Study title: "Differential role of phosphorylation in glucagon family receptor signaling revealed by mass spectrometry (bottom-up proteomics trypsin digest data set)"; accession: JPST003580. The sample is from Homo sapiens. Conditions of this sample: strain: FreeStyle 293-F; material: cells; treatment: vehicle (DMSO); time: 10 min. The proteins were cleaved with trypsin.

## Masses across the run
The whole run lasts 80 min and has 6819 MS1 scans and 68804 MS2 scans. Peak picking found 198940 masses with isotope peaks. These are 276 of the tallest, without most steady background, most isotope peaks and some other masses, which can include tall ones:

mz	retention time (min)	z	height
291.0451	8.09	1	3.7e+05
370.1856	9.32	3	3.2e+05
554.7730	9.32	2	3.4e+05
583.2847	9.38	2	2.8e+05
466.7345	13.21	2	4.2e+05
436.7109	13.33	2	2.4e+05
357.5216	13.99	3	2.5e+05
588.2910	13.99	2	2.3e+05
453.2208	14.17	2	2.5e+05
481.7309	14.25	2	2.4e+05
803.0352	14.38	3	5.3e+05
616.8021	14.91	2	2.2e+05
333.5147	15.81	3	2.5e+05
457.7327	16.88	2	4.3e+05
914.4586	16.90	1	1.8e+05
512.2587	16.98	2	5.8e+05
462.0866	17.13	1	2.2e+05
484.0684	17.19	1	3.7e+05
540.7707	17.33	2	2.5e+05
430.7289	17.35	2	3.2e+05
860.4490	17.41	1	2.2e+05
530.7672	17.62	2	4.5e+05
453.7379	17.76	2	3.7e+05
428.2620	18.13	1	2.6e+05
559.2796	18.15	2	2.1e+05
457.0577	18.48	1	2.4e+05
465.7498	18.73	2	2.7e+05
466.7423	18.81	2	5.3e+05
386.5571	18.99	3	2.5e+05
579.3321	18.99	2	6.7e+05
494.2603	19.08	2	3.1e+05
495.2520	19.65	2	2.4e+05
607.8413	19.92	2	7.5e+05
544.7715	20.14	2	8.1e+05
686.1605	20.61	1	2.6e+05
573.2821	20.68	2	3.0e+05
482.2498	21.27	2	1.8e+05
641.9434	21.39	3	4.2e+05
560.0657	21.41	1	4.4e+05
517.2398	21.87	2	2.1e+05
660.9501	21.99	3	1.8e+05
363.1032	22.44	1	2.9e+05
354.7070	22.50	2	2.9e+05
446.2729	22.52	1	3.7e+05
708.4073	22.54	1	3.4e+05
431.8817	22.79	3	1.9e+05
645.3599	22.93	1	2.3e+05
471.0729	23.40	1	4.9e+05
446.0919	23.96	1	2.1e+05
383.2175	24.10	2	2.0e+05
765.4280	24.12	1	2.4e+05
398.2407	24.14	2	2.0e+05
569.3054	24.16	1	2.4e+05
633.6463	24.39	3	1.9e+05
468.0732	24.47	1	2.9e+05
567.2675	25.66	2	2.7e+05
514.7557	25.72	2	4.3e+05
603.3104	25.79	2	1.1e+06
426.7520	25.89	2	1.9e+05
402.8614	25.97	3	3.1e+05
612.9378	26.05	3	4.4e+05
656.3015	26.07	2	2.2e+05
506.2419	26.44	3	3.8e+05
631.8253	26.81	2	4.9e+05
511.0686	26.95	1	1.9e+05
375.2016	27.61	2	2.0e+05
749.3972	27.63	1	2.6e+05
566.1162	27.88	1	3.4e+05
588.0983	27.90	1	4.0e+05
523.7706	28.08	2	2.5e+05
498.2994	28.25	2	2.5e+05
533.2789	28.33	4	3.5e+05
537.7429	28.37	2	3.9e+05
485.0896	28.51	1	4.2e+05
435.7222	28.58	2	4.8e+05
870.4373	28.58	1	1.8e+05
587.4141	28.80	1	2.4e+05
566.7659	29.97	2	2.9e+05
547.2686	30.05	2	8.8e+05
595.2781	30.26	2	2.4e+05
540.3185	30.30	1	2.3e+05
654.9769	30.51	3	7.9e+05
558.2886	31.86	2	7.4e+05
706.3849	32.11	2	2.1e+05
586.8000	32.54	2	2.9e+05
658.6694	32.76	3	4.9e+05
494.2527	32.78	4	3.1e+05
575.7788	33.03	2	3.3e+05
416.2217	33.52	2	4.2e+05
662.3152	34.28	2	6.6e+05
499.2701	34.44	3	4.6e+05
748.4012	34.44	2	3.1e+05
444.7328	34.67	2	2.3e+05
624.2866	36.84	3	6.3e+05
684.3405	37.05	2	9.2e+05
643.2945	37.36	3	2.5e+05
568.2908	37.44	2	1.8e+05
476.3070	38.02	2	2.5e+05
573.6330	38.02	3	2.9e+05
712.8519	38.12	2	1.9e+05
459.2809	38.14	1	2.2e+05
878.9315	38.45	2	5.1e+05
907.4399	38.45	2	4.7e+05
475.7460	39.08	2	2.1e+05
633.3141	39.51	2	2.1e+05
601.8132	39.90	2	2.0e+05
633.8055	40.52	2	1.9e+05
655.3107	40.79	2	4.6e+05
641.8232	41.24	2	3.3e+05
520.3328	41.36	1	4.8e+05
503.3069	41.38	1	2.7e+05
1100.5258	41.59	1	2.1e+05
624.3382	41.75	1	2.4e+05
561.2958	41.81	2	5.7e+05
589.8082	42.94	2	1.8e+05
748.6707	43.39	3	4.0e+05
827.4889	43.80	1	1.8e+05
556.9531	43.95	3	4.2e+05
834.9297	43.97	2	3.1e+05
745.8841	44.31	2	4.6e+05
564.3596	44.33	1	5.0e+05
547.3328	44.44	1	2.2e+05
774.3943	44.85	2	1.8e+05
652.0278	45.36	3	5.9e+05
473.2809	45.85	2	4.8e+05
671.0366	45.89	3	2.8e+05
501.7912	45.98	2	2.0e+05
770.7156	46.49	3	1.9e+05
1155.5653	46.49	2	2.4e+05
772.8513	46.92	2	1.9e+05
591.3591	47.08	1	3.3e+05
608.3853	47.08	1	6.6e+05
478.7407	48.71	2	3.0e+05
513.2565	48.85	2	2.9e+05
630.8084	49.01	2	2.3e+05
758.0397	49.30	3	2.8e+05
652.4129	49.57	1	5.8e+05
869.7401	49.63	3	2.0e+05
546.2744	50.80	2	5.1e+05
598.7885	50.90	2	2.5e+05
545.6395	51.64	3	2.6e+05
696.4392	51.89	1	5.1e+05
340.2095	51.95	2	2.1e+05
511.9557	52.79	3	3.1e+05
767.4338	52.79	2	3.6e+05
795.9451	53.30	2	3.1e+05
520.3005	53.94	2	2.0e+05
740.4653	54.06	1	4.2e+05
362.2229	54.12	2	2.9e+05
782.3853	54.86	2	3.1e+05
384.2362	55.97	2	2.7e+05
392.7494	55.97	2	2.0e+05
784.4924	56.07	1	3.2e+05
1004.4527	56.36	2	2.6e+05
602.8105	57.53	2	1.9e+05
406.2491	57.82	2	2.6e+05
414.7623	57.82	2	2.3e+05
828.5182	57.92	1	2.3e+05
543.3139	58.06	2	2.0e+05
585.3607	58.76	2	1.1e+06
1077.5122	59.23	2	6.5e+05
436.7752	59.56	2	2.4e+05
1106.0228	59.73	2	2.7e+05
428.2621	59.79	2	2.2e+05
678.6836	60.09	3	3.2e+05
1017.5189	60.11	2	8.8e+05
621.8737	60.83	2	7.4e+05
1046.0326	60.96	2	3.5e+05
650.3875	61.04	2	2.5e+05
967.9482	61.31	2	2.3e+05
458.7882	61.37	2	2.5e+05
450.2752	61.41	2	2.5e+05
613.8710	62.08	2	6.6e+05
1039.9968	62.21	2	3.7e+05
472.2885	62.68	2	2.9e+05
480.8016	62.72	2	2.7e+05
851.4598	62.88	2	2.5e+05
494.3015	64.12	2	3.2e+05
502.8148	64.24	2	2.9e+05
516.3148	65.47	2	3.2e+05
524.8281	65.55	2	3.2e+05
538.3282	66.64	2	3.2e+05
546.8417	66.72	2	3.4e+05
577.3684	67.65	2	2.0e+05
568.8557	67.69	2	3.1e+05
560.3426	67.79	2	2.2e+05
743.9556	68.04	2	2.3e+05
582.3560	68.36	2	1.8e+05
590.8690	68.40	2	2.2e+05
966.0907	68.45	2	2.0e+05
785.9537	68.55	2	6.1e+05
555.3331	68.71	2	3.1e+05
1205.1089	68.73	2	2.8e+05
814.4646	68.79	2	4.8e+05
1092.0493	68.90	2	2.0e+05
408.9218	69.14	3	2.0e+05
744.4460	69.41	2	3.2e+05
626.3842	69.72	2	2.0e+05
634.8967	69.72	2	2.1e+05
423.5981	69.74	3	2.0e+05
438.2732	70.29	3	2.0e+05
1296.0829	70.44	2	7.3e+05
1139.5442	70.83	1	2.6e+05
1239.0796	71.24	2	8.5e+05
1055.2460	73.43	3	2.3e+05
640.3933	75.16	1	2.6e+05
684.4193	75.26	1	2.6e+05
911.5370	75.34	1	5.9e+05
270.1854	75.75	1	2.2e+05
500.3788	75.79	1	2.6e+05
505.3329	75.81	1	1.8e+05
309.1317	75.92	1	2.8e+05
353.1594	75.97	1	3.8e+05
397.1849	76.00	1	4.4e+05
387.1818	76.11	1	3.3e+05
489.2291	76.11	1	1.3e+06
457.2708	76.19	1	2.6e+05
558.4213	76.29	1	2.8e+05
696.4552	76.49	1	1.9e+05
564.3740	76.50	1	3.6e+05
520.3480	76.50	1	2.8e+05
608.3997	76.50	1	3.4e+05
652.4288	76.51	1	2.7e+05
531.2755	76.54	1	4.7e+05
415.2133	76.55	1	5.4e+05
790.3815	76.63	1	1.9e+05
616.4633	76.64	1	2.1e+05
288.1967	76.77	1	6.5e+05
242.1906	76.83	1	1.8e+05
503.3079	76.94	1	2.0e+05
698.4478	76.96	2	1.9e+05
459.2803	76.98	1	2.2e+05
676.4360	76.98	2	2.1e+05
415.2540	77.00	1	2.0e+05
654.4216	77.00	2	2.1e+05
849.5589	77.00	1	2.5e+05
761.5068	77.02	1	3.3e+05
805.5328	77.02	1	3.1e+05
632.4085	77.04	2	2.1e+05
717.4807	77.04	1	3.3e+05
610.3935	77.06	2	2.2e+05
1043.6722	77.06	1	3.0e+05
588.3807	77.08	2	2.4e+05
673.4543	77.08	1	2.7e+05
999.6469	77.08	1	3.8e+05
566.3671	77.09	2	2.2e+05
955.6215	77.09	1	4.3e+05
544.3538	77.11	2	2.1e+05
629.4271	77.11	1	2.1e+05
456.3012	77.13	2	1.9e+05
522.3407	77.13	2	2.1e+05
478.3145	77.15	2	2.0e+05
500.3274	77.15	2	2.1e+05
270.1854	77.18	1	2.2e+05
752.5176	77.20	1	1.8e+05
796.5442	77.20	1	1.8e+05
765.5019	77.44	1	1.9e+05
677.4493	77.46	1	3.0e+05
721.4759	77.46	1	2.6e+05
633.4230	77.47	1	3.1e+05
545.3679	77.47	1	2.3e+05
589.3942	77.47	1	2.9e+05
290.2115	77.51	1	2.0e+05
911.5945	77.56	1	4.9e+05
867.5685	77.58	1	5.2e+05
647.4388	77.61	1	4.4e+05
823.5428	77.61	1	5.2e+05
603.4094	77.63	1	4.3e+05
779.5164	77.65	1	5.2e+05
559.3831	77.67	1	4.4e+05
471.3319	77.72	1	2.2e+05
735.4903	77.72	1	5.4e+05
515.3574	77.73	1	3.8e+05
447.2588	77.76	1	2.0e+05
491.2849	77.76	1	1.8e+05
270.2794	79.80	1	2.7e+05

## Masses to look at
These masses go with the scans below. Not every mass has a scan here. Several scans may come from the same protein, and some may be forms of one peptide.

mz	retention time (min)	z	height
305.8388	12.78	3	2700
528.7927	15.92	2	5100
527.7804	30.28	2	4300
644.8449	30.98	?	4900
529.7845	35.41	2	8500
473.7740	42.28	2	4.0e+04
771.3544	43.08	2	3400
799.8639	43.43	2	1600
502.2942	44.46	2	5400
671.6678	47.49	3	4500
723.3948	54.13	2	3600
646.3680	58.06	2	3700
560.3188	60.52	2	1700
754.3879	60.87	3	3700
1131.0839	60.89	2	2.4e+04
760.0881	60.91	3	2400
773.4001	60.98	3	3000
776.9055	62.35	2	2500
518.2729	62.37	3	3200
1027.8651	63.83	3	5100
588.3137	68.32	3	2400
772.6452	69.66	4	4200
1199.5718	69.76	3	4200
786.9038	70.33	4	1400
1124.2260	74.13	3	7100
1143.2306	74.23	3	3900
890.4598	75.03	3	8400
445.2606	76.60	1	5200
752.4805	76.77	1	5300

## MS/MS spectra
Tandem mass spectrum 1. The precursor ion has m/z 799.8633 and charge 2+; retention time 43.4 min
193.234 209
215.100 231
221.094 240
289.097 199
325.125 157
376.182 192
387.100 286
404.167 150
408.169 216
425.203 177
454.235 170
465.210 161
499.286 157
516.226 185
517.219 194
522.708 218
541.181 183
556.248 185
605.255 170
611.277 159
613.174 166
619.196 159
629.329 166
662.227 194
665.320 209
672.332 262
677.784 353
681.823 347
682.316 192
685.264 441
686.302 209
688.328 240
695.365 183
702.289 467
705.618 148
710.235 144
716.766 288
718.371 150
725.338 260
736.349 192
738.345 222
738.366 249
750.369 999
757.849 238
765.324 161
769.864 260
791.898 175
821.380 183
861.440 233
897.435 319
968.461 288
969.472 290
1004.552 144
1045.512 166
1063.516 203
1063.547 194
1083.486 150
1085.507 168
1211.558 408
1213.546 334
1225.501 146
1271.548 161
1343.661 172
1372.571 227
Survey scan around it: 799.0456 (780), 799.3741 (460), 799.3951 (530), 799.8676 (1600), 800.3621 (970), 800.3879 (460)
Identified fragments:
mz,ion
408.17,y3-NH3
425.20,y3
516.23,b4
677.78,y11-NH3++
685.26,b6-NH3
686.30,y11++
702.29,b6
750.37,y6
897.44,y7
968.46,y8
969.47,y8 13C
1083.49,y9
1211.56,y10
Candidate: (cam)-LGC(cam)QDAFPEVYDK
Match probability: 0.75
Runners-up: something unlisted [0.25]
Source protein: Delta(24)-sterol reductase (DHCR24, Q15392), if the peptide is right

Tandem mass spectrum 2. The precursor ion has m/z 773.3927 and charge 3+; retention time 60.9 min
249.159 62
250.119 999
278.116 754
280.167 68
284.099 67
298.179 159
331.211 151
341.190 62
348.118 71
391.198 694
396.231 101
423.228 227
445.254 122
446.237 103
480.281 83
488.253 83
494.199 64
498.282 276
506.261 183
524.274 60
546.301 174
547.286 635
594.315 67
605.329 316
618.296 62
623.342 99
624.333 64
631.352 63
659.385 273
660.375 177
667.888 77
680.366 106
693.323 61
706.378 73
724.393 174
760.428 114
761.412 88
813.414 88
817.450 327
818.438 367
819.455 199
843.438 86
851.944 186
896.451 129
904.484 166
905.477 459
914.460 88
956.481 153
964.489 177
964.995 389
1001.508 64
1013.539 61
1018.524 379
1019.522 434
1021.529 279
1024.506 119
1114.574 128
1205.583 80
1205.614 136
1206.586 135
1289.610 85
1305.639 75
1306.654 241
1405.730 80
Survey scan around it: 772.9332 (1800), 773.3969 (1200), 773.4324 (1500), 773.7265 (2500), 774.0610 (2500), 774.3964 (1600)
Identified fragments:
mz,ion
250.12,a2
278.12,b2
280.17,PVT-H2O internal
298.18,PVT internal
331.21,y3
391.20,b3
445.25,y4
488.25,b4
524.27,PEPVT internal
546.30,y5
623.34,PEPVTV internal
659.39,y6
760.43,y7
813.41,b7
817.45,y8
896.45,b8-H2O
904.48,y9
914.46,b8
964.49,y18++
965.00,y18++ 13C
1001.51,y10-NH3
1013.54,b9
1018.52,y10
1019.52,y10 13C
1114.57,b10
1305.64,y12
Candidate: (cam)-GYLPEPVTVTWNSGTLTNGVR
Match probability: 0.75
Runners-up: something unlisted [0.25]

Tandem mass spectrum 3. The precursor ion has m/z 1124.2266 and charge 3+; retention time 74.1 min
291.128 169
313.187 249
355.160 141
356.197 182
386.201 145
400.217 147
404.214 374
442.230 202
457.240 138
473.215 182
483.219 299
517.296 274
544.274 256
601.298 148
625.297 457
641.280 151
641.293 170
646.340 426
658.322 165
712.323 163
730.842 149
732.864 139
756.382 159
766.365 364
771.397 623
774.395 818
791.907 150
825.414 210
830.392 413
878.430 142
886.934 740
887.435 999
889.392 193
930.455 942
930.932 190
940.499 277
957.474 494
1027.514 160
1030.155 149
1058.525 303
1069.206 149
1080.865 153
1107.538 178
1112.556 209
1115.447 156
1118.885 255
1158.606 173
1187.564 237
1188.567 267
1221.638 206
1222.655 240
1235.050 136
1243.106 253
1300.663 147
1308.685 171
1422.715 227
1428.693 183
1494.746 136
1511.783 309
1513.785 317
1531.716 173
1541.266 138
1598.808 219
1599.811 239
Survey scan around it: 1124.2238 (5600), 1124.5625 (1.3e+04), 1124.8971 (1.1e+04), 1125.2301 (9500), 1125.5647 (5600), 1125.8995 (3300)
Identified fragments:
mz,ion
291.13,y3
313.19,IAQ internal
355.16,PEQ internal
356.20,b3
386.20,y4-H2O
400.22,AQLS internal
404.21,y4
442.23,AIQE internal
457.24,b4
473.22,C(cam)IAQ internal
483.22,PEQQ internal
517.30,y5
544.27,b5
601.30,b6
625.30,PEQQAA internal
641.29,b7-NH3
646.34,y6
658.32,b7
756.38,y7-H2O
771.40,b8
774.40,y7
940.50,y9-H2O
957.47,b9
1058.53,b10
1187.56,b11
1188.57,b11 13C
1494.75,y14-NH3
1511.78,y14
1531.72,b14
1598.81,y15
1599.81,y15 13C
Candidate: QVQTSGGLWTEC(cam)IAQLSPEQQAAIQELLNSA
Match probability: 0.98
Runners-up: nothing close
Source protein: Importin-5 (IPO5, O00410)

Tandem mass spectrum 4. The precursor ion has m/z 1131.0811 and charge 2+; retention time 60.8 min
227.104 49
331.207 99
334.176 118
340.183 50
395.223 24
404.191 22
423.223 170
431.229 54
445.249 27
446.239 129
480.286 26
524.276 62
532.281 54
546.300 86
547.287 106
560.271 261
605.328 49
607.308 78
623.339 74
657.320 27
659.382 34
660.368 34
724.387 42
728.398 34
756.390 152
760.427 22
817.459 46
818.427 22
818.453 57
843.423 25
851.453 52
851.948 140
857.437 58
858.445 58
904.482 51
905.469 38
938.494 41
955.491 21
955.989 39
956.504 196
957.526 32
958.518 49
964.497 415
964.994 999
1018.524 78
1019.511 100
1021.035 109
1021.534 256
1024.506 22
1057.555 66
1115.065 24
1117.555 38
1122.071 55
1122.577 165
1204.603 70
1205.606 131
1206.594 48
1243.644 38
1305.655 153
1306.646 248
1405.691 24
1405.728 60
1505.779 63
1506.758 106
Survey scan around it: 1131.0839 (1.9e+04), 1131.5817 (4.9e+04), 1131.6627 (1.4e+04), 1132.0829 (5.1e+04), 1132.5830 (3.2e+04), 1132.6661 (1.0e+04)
Identified fragments:
mz,ion
227.10,PE internal
331.21,y3
334.18,b3
340.18,LPE internal
423.22,PEPV internal
431.23,b4
445.25,y4
546.30,y5
560.27,b5
623.34,PEPVTV internal
657.32,b6
659.38,y6
728.40,a7
756.39,b7
760.43,y7
817.46,y8
851.45,y16++
857.44,b8
858.45,b8 13C
904.48,y9
938.49,b9-H2O
955.49,y18-H2O++
955.99,y18-NH3++
956.50,b9
964.50,y18++
1018.52,y10
1021.04,y19++
1021.53,y19++ 13C
1057.56,b10
1122.07,precursor-H2O++
1122.58,precursor-NH3++
1204.60,y11
1243.64,b11
1305.66,y12
1505.78,y14
Candidate: GYLPEPVTVTWNSGTLTNGVR
Match probability: 0.99
Runners-up: nothing close

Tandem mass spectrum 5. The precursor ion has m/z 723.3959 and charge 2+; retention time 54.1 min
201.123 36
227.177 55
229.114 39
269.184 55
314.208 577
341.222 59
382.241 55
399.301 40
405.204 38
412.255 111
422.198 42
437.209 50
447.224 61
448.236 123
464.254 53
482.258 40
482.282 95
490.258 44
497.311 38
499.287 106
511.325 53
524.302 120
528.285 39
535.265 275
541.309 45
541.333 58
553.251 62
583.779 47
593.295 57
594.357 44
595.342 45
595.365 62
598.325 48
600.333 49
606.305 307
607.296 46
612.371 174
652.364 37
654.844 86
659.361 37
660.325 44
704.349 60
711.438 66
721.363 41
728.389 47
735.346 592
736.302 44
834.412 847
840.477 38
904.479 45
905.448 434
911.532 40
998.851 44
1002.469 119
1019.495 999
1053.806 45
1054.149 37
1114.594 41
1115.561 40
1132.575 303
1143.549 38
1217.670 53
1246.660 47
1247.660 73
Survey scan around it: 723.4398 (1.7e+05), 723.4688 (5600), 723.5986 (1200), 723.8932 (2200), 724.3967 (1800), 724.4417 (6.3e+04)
Identified fragments:
mz,ion
201.12,b2
227.18,LL internal
314.21,b3
412.26,LINA internal
448.24,y3
524.30,b5-NH3
535.27,y4
541.33,b5
594.36,b6-H2O
595.34,b6-NH3
606.31,y5
612.37,b6
711.44,b7
735.35,y6
834.41,y7
840.48,b8
905.45,y8
911.53,b9
1002.47,y9-NH3
1019.50,y9
1115.56,y10-NH3
1132.58,y10
Candidate: SLLINAVEASC(cam)IR
Match probability: 0.99
Runners-up: nothing close
Source protein: Pyrroline-5-carboxylate reductase 2 (PYCR2, Q96C36) (or a close relative)

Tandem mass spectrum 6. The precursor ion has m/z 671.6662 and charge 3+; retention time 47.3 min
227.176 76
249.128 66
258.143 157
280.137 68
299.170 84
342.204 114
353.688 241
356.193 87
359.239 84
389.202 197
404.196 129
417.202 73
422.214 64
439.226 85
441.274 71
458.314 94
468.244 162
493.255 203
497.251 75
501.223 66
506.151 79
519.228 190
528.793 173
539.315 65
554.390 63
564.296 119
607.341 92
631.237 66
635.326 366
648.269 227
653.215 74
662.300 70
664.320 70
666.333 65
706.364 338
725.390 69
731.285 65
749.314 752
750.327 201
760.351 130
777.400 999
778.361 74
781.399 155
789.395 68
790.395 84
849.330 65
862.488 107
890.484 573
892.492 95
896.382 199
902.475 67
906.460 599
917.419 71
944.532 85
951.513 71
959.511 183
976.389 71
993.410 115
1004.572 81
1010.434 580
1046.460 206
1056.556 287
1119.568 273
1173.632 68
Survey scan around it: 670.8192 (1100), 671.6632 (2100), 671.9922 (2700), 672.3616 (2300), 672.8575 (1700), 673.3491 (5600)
Identified fragments:
mz,ion
227.18,LI internal
353.69,b7++
356.19,b3
389.20,b8++
404.20,y3
493.26,b4
519.23,y4
564.30,b5
631.24,y5-NH3
635.33,b6
648.27,y5
706.36,b7
749.31,y6
777.40,b8
862.49,a9
890.48,b9
896.38,y7
1010.43,y8
Candidate: (cam)-VQAHAAAALINFTEDC(cam)PK
Match probability: 0.65
Runners-up: VQAH(cam)AAAALINFTEDC(cam)PK [0.05]; something unlisted [0.30]
Too few site-determining ions to place the modification firmly.
Source protein: Importin-5 (IPO5, O00410), if the peptide is right

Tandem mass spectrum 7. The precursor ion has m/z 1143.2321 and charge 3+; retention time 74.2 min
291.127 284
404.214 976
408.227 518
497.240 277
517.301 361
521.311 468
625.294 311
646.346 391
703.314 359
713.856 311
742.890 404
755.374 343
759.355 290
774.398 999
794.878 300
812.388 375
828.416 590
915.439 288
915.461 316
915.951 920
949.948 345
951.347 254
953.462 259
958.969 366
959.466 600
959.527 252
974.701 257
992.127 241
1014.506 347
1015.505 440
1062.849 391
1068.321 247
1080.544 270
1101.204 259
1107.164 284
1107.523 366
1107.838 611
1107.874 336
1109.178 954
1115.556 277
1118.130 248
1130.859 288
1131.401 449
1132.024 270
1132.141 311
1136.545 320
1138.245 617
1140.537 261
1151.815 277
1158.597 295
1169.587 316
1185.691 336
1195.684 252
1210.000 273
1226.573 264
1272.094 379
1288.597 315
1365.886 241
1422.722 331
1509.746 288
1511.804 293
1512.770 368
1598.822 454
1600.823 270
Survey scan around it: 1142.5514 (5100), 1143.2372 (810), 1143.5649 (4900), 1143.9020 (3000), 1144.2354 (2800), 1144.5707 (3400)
Identified fragments: none
Candidate: unknown

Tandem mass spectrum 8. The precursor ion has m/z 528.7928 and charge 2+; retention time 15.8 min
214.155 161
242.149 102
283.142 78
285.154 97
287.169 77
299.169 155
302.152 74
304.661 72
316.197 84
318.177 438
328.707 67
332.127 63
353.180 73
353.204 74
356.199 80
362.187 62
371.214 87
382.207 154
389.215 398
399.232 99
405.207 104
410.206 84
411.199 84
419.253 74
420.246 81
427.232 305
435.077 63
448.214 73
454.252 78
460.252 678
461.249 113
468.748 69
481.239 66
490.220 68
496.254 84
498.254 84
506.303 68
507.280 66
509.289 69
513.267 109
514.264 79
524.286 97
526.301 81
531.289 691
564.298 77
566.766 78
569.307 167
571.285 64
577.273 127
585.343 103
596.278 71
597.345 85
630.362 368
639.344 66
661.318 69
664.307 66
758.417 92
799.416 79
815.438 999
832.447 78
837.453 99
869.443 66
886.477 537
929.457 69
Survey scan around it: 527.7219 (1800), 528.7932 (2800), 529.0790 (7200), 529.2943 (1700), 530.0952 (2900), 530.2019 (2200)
Identified fragments:
mz,ion
242.15,LGA internal
299.17,b3
389.22,y3
410.21,b4-NH3
427.23,b4
460.25,y4
597.35,b6
630.36,y6
758.42,y7
869.44,y9-NH3
886.48,y9
Candidate: (cam)-IGAQLGAVDR
Match probability: 0.20
Runners-up: (cam)-IGALQGAVDR [0.05]; something unlisted [0.75]
Two adjacent residues could be the other way round.

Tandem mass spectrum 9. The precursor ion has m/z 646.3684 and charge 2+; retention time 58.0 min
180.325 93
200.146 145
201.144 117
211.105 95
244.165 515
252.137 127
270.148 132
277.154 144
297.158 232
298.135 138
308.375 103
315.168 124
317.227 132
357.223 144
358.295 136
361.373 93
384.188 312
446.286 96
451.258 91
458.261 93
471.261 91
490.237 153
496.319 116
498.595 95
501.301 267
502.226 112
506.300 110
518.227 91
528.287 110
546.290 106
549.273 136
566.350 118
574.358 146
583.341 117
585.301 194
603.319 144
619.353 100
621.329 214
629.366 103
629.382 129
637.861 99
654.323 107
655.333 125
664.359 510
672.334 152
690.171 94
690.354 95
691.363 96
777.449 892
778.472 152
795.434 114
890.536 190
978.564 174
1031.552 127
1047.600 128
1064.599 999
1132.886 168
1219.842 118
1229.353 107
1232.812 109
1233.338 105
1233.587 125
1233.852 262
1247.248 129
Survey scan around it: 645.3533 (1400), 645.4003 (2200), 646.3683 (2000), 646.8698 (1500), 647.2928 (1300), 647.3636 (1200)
Identified fragments:
mz,ion
244.17,y2
297.16,b3-H2O
315.17,b3
384.19,b4-H2O
501.30,y5
637.86,precursor-NH3++
664.36,y6
777.45,y7
890.54,y8
1064.60,y10
Candidate: (cam)-GLSSLLYGSIPK
Match probability: 0.70
Runners-up: something unlisted [0.30]
Source protein: Tricarboxylate transport protein, mitochondrial (SLC25A1, P53007), if the peptide is right

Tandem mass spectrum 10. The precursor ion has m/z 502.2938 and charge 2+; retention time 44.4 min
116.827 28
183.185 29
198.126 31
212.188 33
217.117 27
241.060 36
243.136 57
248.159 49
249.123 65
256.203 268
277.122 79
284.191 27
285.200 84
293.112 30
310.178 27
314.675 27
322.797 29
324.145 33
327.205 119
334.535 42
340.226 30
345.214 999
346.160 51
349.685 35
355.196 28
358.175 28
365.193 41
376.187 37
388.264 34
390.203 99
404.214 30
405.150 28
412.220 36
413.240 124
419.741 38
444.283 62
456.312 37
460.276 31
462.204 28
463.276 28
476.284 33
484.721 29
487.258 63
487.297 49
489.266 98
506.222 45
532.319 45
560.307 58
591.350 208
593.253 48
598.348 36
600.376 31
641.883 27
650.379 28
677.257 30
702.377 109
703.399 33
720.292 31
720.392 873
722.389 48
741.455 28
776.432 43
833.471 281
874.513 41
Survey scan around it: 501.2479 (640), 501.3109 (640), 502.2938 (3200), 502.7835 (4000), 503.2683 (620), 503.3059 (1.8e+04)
Identified fragments:
mz,ion
243.14,IE internal
248.16,y2
256.20,a2
284.19,b2
327.21,y3-H2O
345.21,y3
358.18,EFV-H2O internal
376.19,EFV internal
390.20,IEF internal
413.24,b3
444.28,y4
560.31,b4
591.35,y5
702.38,y6-H2O
720.39,y6
833.47,y7
Candidate: (cam)-IIEFVPTK
Match probability: 0.90
Runners-up: nothing close
Source protein: Acetyl-CoA carboxylase 1 (ACACA, Q13085)

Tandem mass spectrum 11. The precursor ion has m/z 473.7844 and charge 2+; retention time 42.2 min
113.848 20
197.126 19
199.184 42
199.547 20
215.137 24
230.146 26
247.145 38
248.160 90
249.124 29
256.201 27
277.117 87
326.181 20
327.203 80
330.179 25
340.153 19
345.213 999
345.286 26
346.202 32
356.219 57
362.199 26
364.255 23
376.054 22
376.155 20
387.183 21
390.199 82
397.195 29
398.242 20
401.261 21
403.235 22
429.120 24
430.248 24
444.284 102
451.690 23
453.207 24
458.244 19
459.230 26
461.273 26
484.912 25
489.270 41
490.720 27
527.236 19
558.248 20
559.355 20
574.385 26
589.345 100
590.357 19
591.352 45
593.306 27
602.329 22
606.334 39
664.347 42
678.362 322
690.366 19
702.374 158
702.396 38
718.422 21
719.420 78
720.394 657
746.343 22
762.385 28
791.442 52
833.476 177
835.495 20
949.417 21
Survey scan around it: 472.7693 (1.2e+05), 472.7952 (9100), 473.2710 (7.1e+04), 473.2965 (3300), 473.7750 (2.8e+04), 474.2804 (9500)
Against scan 10, the neutral mass is about 57.02 Da lighter. Recurring here: scan 10's y2, y3, y4, y5, y6 and y7. Shifted by that mass: that scan's b3 to 356.22.
Identified fragments:
mz,ion
199.18,a2
230.15,y2-H2O
247.15,FV internal
248.16,y2
249.12,EF-CO internal
277.12,EF internal
327.20,y3-H2O
345.21,y3
356.22,b3
444.28,y4
489.27,IEFV internal
591.35,y5
702.37,y6-H2O
720.39,y6
833.48,y7
Candidate: IIEFVPTK
Match probability: 0.99
Runners-up: nothing close
Source protein: Acetyl-CoA carboxylase 1 (ACACA, Q13085)

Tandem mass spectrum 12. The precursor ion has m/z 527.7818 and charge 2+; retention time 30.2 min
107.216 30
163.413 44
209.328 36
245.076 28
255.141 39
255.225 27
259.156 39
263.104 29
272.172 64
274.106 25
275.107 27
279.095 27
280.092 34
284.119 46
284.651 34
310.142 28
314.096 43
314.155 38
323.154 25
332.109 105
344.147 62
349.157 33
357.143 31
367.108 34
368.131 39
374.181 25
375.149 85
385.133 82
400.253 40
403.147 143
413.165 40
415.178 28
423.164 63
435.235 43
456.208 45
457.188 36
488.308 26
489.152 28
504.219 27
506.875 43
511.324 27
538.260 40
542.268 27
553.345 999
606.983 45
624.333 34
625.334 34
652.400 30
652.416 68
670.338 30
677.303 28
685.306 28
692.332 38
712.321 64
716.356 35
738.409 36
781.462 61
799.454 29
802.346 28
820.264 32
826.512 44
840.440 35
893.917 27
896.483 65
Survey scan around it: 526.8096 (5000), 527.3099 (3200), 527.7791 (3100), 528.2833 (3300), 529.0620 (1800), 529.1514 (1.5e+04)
Identified fragments:
mz,ion
245.08,DE internal
255.14,y2-NH3
272.17,y2
274.11,b3
314.10,SDE-H2O internal
332.11,SDE internal
344.15,DEV internal
375.15,a4
385.13,b4-H2O
403.15,b4
553.35,y5
652.42,y6
781.46,y7
896.48,y8
Candidate: ASDEVPLAPR
Match probability: 0.99
Runners-up: nothing close
Source protein: Adenosine 3'-phospho 5'-phosphosulfate transporter 1 (SLC35B2, Q8TB61)

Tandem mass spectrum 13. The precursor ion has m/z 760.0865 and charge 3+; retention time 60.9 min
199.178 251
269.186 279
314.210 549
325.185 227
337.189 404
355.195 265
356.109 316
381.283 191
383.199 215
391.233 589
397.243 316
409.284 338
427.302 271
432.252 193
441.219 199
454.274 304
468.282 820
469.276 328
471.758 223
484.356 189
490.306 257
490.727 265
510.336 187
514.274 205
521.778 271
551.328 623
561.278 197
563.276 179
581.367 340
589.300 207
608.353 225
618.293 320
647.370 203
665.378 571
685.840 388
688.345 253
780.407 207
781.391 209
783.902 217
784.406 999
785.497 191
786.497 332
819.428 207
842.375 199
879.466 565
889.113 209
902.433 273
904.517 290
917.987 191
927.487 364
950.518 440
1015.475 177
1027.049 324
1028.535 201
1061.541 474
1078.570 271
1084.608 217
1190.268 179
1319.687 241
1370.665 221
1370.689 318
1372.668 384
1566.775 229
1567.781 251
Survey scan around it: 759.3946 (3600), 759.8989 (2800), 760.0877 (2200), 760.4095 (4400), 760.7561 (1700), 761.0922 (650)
Identified fragments:
mz,ion
199.18,a2
314.21,b3
409.28,b4-H2O
454.27,y4
551.33,y5
608.35,y6
665.38,y7
685.84,y13++
780.41,y8
783.90,y15++
819.43,y16++
879.47,y9
917.99,y18-NH3++
950.52,y10
1061.54,y11-NH3
1078.57,y11
1370.67,y13
1566.78,y15
1567.78,y15 13C
Candidate: LISLLTAPVYEQAVDGGPGLHK
Match probability: 0.99
Runners-up: nothing close
Source protein: Cullin-associated NEDD8-dissociated protein 2 (CAND2, O75155)

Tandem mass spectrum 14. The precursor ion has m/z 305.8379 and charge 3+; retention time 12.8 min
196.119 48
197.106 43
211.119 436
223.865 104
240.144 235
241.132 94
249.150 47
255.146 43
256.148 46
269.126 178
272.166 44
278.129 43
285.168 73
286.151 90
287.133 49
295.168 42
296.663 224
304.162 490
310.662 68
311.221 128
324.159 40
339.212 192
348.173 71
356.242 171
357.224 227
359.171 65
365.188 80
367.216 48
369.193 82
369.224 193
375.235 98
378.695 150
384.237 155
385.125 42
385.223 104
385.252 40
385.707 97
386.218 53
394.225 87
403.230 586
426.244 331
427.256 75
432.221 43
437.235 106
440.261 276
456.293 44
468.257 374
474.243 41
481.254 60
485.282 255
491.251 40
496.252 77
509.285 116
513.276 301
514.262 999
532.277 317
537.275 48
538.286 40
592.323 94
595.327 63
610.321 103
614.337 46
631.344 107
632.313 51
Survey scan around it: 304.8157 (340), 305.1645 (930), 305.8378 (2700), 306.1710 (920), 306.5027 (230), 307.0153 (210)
Identified fragments:
mz,ion
211.12,y5+++
285.17,b2
356.24,a3
367.22,b3-NH3
384.24,b3
385.22,y6-H2O++
385.71,y6-NH3++
394.23,y6++
403.23,y3
485.28,a4
496.25,b4-NH3
513.28,b4
514.26,y4-H2O
532.28,y4
631.34,y5
Candidate: QRVEQQK
Match probability: 0.75
Runners-up: QRDIDLR [0.05]; something unlisted [0.20]
Different peptides fit this precursor.
Source protein: Cilia- and flagella-associated protein 99 (CFAP99, D6REC4), if the peptide is right

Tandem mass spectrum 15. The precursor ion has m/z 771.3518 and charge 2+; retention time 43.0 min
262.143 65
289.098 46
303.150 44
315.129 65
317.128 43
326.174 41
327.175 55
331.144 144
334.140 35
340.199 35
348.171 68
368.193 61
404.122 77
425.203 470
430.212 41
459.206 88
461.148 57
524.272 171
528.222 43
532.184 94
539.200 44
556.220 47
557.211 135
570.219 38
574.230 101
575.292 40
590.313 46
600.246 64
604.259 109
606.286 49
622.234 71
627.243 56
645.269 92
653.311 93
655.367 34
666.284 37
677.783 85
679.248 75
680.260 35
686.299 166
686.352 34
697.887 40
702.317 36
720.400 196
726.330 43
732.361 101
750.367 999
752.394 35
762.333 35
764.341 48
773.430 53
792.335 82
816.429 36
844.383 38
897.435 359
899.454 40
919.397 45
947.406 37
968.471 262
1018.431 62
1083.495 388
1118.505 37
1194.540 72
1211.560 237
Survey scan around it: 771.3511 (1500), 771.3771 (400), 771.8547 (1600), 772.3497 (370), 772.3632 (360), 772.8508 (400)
Identified fragments:
mz,ion
262.14,y2
289.10,C(cam)Q internal
303.15,a3
315.13,QDA internal
326.17,PEV internal
331.14,b3
334.14,DAF internal
404.12,C(cam)QD internal
425.20,y3
459.21,b4
461.15,GC(cam)QD internal
524.27,y4
556.22,b5-H2O
574.23,b5
604.26,PEVYD internal
606.29,y10++
645.27,b6
653.31,y5
677.78,y11-NH3++
686.30,y11++
732.36,y6-H2O
750.37,y6
764.34,a7
792.34,b7
897.44,y7
968.47,y8
1018.43,b9
1083.50,y9
1194.54,y10-NH3
1211.56,y10
Candidate: LGC(cam)QDAFPEVYDK
Match probability: 0.99
Runners-up: nothing close
Source protein: Delta(24)-sterol reductase (DHCR24, Q15392)

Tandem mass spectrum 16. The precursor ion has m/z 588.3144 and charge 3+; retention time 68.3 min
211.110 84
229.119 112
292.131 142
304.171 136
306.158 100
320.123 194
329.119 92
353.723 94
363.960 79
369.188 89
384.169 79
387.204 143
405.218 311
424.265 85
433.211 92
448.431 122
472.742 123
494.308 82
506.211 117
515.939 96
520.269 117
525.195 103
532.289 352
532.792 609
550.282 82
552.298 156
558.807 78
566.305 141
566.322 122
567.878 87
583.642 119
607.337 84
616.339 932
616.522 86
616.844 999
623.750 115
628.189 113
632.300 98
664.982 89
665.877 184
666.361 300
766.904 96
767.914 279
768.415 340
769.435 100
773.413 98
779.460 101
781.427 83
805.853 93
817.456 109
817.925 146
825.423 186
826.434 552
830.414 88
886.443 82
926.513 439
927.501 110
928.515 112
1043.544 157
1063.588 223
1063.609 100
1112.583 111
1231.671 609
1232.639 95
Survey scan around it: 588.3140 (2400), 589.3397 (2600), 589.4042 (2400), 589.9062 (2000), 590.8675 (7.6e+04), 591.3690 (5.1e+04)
Identified fragments:
mz,ion
211.11,b2-H2O
229.12,b2
306.16,PAH internal
320.12,DGF internal
405.22,a4
433.21,b4
532.29,y8++
616.34,y10++
616.84,y10++ 13C
665.88,y11++
666.36,y5
767.91,y13++
768.42,y13++ 13C
779.46,y6
825.42,y14++
926.51,y7
1063.59,y8
1231.67,y10
Candidate: LDGFVPAHFLGWYLK
Match probability: 0.99
Runners-up: nothing close
Source protein: Phosphatidylserine synthase 2 (PTDSS2, Q9BVG9)

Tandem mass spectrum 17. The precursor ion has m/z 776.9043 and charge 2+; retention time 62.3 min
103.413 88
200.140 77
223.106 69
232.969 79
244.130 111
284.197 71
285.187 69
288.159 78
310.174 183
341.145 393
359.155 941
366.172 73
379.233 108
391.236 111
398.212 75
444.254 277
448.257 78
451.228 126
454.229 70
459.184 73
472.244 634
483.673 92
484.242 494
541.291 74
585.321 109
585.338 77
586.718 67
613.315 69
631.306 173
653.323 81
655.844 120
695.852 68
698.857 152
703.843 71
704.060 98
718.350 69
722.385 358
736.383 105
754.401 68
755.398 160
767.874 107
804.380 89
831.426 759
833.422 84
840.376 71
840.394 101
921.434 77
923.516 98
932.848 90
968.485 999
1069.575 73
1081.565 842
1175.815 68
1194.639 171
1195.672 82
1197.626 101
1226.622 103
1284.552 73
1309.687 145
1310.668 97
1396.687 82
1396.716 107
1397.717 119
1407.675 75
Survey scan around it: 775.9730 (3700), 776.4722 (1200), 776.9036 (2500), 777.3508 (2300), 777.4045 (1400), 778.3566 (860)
Identified fragments:
mz,ion
244.13,b2
310.17,y2
341.15,b3-H2O
359.16,b3
454.23,b4-H2O
472.24,b4
484.24,y4
541.29,y9++
585.32,b5
613.32,b11-H2O++
631.31,y5
698.86,y12++
703.84,b12++
722.39,b6
831.43,y7
968.49,y8
1069.58,b9
1081.57,y9
1194.64,y10
1309.69,y11
1396.72,y12
1397.72,y12 13C
Candidate: (cam)-VSDILHSIFSSYK
Match probability: 0.85
Runners-up: something unlisted [0.15]
Source protein: Importin-5 (IPO5, O00410)

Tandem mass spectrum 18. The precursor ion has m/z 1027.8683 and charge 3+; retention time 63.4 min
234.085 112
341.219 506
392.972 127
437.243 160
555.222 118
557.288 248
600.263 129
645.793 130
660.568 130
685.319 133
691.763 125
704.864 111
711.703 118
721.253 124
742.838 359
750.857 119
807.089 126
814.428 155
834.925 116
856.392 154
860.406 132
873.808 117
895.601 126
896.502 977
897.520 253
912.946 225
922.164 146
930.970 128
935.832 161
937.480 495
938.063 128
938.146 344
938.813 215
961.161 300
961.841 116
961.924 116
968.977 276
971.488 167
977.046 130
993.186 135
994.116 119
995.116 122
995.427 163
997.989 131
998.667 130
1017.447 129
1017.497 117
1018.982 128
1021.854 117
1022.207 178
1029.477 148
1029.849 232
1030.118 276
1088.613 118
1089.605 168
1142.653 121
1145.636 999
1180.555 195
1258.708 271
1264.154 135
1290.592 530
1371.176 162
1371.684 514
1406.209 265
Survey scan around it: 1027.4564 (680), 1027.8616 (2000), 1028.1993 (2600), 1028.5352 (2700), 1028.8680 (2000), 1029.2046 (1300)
Identified fragments:
mz,ion
341.22,y3
557.29,b6
645.79,b12++
685.32,b13-H2O++
742.84,b14++
896.50,y17++
937.48,y26+++
961.16,y27+++
968.98,b18++
1017.50,b20-NH3++
1021.85,precursor-H2O+++
1022.21,precursor-NH3+++
1088.61,y10
1145.64,y11
1258.71,y12
1290.59,b12
1371.18,b26++
1371.68,b26++ 13C
Candidate: TVAPSTC(cam)SKPTC(cam)PPPELLGGPSVFIFPPK
Match probability: 0.90
Runners-up: nothing close

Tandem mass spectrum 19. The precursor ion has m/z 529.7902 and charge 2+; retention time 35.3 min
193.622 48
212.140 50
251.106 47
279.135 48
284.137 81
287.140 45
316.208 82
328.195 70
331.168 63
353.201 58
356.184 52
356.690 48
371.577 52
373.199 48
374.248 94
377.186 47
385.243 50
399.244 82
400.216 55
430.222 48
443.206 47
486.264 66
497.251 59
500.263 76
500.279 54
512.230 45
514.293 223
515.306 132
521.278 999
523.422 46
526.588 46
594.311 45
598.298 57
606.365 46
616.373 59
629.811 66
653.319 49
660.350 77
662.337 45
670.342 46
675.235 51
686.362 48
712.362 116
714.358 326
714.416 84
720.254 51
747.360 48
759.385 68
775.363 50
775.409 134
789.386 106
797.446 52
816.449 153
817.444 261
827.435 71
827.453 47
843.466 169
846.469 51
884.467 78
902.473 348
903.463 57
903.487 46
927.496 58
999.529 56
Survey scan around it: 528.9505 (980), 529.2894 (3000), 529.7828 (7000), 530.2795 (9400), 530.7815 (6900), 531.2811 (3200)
Identified fragments:
mz,ion
328.20,y3-NH3
521.28,precursor-NH3++
660.35,y5
686.36,a5
714.36,b5
789.39,y6
827.44,b6
884.47,b7
902.47,y7
Candidate: RLEEWLGR
Match probability: 0.90
Runners-up: nothing close

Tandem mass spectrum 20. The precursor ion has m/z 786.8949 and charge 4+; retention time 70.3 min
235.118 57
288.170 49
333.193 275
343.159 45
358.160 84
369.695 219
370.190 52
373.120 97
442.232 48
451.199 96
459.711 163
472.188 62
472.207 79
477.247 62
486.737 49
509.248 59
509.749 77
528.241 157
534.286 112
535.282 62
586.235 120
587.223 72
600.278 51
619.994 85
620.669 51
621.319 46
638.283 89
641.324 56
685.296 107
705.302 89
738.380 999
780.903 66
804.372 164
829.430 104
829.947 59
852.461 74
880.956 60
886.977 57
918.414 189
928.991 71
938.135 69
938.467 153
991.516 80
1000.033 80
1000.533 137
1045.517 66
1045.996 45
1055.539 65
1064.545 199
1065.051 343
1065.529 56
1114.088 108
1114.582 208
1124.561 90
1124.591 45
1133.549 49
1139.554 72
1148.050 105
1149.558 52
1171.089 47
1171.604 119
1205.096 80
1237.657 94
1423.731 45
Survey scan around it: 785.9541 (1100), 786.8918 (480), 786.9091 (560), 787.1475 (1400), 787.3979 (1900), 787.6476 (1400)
Identified fragments:
mz,ion
235.12,PH internal
333.19,b2
343.16,NVE internal
358.16,VEE internal
369.70,y6++
373.12,PDC(cam) internal
442.23,VNVE internal
451.20,b7-NH3++
459.71,b7++
472.19,PDC(cam)V internal
472.21,NVEE internal
477.25,PLHE internal
509.25,b8++
528.24,y4
534.29,LPHW internal
621.32,PHWLS internal
638.28,b10++
641.32,y5
685.30,PDC(cam)VNV internal
705.30,b5
738.38,y6
780.90,y12++
804.37,b6
829.43,y13++
918.41,b7
938.14,y23+++
938.47,y23+++ 13C
991.52,y16-NH3++
1000.03,y16++
1000.53,y16++ 13C
1045.52,b17-H2O++
1046.00,b17-NH3++
1055.54,y17-H2O++
1064.55,y17++
1065.05,y17++ 13C
1114.09,y18++
1114.58,y18++ 13C
1124.56,y9
1171.09,y19++
1237.66,y10
1423.73,y11
Candidate: (cam)-FKPDC(cam)VNVEEVLPHWLSWLPLHEDK
Match probability: 0.70
Runners-up: something unlisted [0.30]
Source protein: Importin-5 (IPO5, O00410), if the peptide is right

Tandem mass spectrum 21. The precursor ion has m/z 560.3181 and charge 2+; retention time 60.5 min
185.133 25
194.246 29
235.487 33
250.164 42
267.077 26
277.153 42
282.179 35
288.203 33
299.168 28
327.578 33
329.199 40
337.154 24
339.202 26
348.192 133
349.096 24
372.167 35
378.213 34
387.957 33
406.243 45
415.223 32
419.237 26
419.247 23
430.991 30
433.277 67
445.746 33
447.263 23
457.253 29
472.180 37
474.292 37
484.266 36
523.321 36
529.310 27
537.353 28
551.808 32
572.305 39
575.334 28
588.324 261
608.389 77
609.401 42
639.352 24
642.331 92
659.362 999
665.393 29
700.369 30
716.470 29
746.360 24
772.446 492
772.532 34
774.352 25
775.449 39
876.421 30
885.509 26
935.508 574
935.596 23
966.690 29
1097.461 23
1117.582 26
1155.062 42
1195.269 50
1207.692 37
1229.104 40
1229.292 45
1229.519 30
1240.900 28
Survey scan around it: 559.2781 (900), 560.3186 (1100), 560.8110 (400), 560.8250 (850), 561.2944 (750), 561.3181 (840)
Identified fragments:
mz,ion
277.15,LY internal
288.20,y2
299.17,LAN internal
348.19,b3
372.17,ANW internal
378.21,y6-NH3++
457.25,y3-NH3
551.81,precursor-NH3++
588.32,y4
642.33,y5-NH3
659.36,y5
772.45,y6
935.51,y7
Candidate: ALYLANWIR
Match probability: 0.99
Runners-up: nothing close
Source protein: ER lumen protein-retaining receptor 3 (KDELR3, O43731)

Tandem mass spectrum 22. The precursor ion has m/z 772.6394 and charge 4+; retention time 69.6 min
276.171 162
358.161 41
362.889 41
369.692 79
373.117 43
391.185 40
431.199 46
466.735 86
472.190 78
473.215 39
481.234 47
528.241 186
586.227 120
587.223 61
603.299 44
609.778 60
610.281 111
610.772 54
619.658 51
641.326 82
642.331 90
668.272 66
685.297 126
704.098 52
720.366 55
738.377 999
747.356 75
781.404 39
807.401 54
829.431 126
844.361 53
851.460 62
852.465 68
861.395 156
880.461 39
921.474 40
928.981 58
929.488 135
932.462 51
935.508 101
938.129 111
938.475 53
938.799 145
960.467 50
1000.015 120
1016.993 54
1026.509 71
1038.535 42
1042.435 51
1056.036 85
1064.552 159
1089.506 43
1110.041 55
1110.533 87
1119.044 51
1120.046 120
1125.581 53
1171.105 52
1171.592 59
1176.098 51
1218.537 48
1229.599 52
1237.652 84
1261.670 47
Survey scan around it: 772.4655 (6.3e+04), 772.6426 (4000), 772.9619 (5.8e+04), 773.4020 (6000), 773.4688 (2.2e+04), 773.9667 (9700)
Identified fragments:
mz,ion
276.17,b2
358.16,VEE internal
369.69,y6++
373.12,PDC(cam) internal
391.19,y3
431.20,b7++
472.19,PDC(cam)V internal
473.22,C(cam)VNV internal
528.24,y4
586.23,PDC(cam)VN internal
609.78,b10++
641.33,y5
685.30,PDC(cam)VNV internal
720.37,y6-H2O
738.38,y6
747.36,b6
829.43,y13++
844.36,b7-NH3
851.46,y7
852.47,y7 13C
861.40,b7
932.46,a8
935.51,y15++
938.13,y23+++
960.47,b8
1000.02,y16++
1016.99,b17-H2O++
1056.04,y17-NH3++
1064.55,y17++
1089.51,b9
1110.04,b18-H2O++
1110.53,b18-NH3++
1119.04,b18++
1171.11,y19++
1218.54,b10
1237.65,y10
Candidate: FKPDC(cam)VNVEEVLPHWLSWLPLHEDK
Match probability: 0.99
Runners-up: nothing close
Source protein: Importin-5 (IPO5, O00410)

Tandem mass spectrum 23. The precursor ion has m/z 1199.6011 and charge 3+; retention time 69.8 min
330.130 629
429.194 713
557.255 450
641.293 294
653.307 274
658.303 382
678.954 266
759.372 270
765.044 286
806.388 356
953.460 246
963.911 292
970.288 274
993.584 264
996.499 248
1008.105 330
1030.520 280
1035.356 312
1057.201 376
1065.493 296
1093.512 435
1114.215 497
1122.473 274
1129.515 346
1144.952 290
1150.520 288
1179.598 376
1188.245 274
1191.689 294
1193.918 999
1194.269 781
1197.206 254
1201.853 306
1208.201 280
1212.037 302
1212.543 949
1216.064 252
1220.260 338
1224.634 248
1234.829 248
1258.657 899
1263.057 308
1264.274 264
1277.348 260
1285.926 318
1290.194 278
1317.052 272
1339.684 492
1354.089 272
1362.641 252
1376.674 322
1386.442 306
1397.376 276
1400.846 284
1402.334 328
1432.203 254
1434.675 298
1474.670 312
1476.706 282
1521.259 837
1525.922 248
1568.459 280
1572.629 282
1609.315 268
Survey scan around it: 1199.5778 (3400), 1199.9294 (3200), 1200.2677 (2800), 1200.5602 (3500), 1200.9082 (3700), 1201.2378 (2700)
Identified fragments:
mz,ion
330.13,b3
429.19,b4
557.26,b5
658.30,b6
1150.52,b19-H2O++
1193.92,precursor-NH3+++
1216.06,b20++
1339.68,y23++
Candidate: EEAVQTFNYLC(cam)DLIESNH(cam)PIVLGPNNTNLPK
Match probability: 0.25
Runners-up: EEAVQTFNYLC(cam)D(cam)LIESNHPIVLGPNNTNLPK [0.05]; EEAVQTFNYLC(cam)DLIE(cam)SNHPIVLGPNNTNLPK [0.05]; something unlisted [0.65]
Too few site-determining ions to place the modification firmly.
Source protein: Importin-5 (IPO5, O00410), if the peptide is right

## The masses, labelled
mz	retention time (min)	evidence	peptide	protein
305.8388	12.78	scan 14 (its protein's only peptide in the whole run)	QRVEQQK (uncertain)	CFAP99, if the peptide is right (rests on one peptide)
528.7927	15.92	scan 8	(cam)-IGAQLGAVDR (only a guess)	-
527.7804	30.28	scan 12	ASDEVPLAPR	SLC35B2
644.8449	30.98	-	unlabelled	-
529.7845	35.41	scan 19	RLEEWLGR	-
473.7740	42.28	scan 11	IIEFVPTK	ACACA
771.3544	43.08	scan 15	LGC(cam)QDAFPEVYDK	DHCR24
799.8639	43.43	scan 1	(cam)-LGC(cam)QDAFPEVYDK (uncertain)	DHCR24, if the peptide is right
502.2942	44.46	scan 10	(cam)-IIEFVPTK	ACACA
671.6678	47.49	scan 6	(cam)-VQAHAAAALINFTEDC(cam)PK (uncertain)	IPO5, if the peptide is right
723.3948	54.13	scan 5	SLLINAVEASC(cam)IR	PYCR2 (or a close relative)
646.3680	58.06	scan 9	(cam)-GLSSLLYGSIPK (uncertain)	SLC25A1, if the peptide is right
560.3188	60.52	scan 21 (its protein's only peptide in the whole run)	ALYLANWIR	KDELR3 (rests on one peptide)
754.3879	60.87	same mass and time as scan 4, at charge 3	GYLPEPVTVTWNSGTLTNGVR	-
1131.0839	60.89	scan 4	GYLPEPVTVTWNSGTLTNGVR	-
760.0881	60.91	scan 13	LISLLTAPVYEQAVDGGPGLHK	CAND2
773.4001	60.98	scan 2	(cam)-GYLPEPVTVTWNSGTLTNGVR (uncertain)	-
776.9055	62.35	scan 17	(cam)-VSDILHSIFSSYK	IPO5
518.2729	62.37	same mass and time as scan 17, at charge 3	(cam)-VSDILHSIFSSYK	IPO5
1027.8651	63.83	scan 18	TVAPSTC(cam)SKPTC(cam)PPPELLGGPSVFIFPPK	-
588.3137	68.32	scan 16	LDGFVPAHFLGWYLK	PTDSS2
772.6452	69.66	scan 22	FKPDC(cam)VNVEEVLPHWLSWLPLHEDK	IPO5
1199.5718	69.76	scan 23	EEAVQTFNYLC(cam)DLIESNH(cam)PIVLGPNNTNLPK (only a guess)	IPO5, if the peptide is right
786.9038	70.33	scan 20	(cam)-FKPDC(cam)VNVEEVLPHWLSWLPLHEDK (uncertain)	IPO5, if the peptide is right
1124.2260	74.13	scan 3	QVQTSGGLWTEC(cam)IAQLSPEQQAAIQELLNSA	IPO5
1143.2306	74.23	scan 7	unlabelled	-
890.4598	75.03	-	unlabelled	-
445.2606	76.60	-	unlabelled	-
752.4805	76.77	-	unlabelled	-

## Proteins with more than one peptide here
- Scans 3, 17 and 22: 3 peptides of Importin-5 (IPO5, O00410). These scans cover residues 842-854, 982-1006 and 1067-1097 of its 1097 residues. Scans 6, 20 and 23 may belong here too.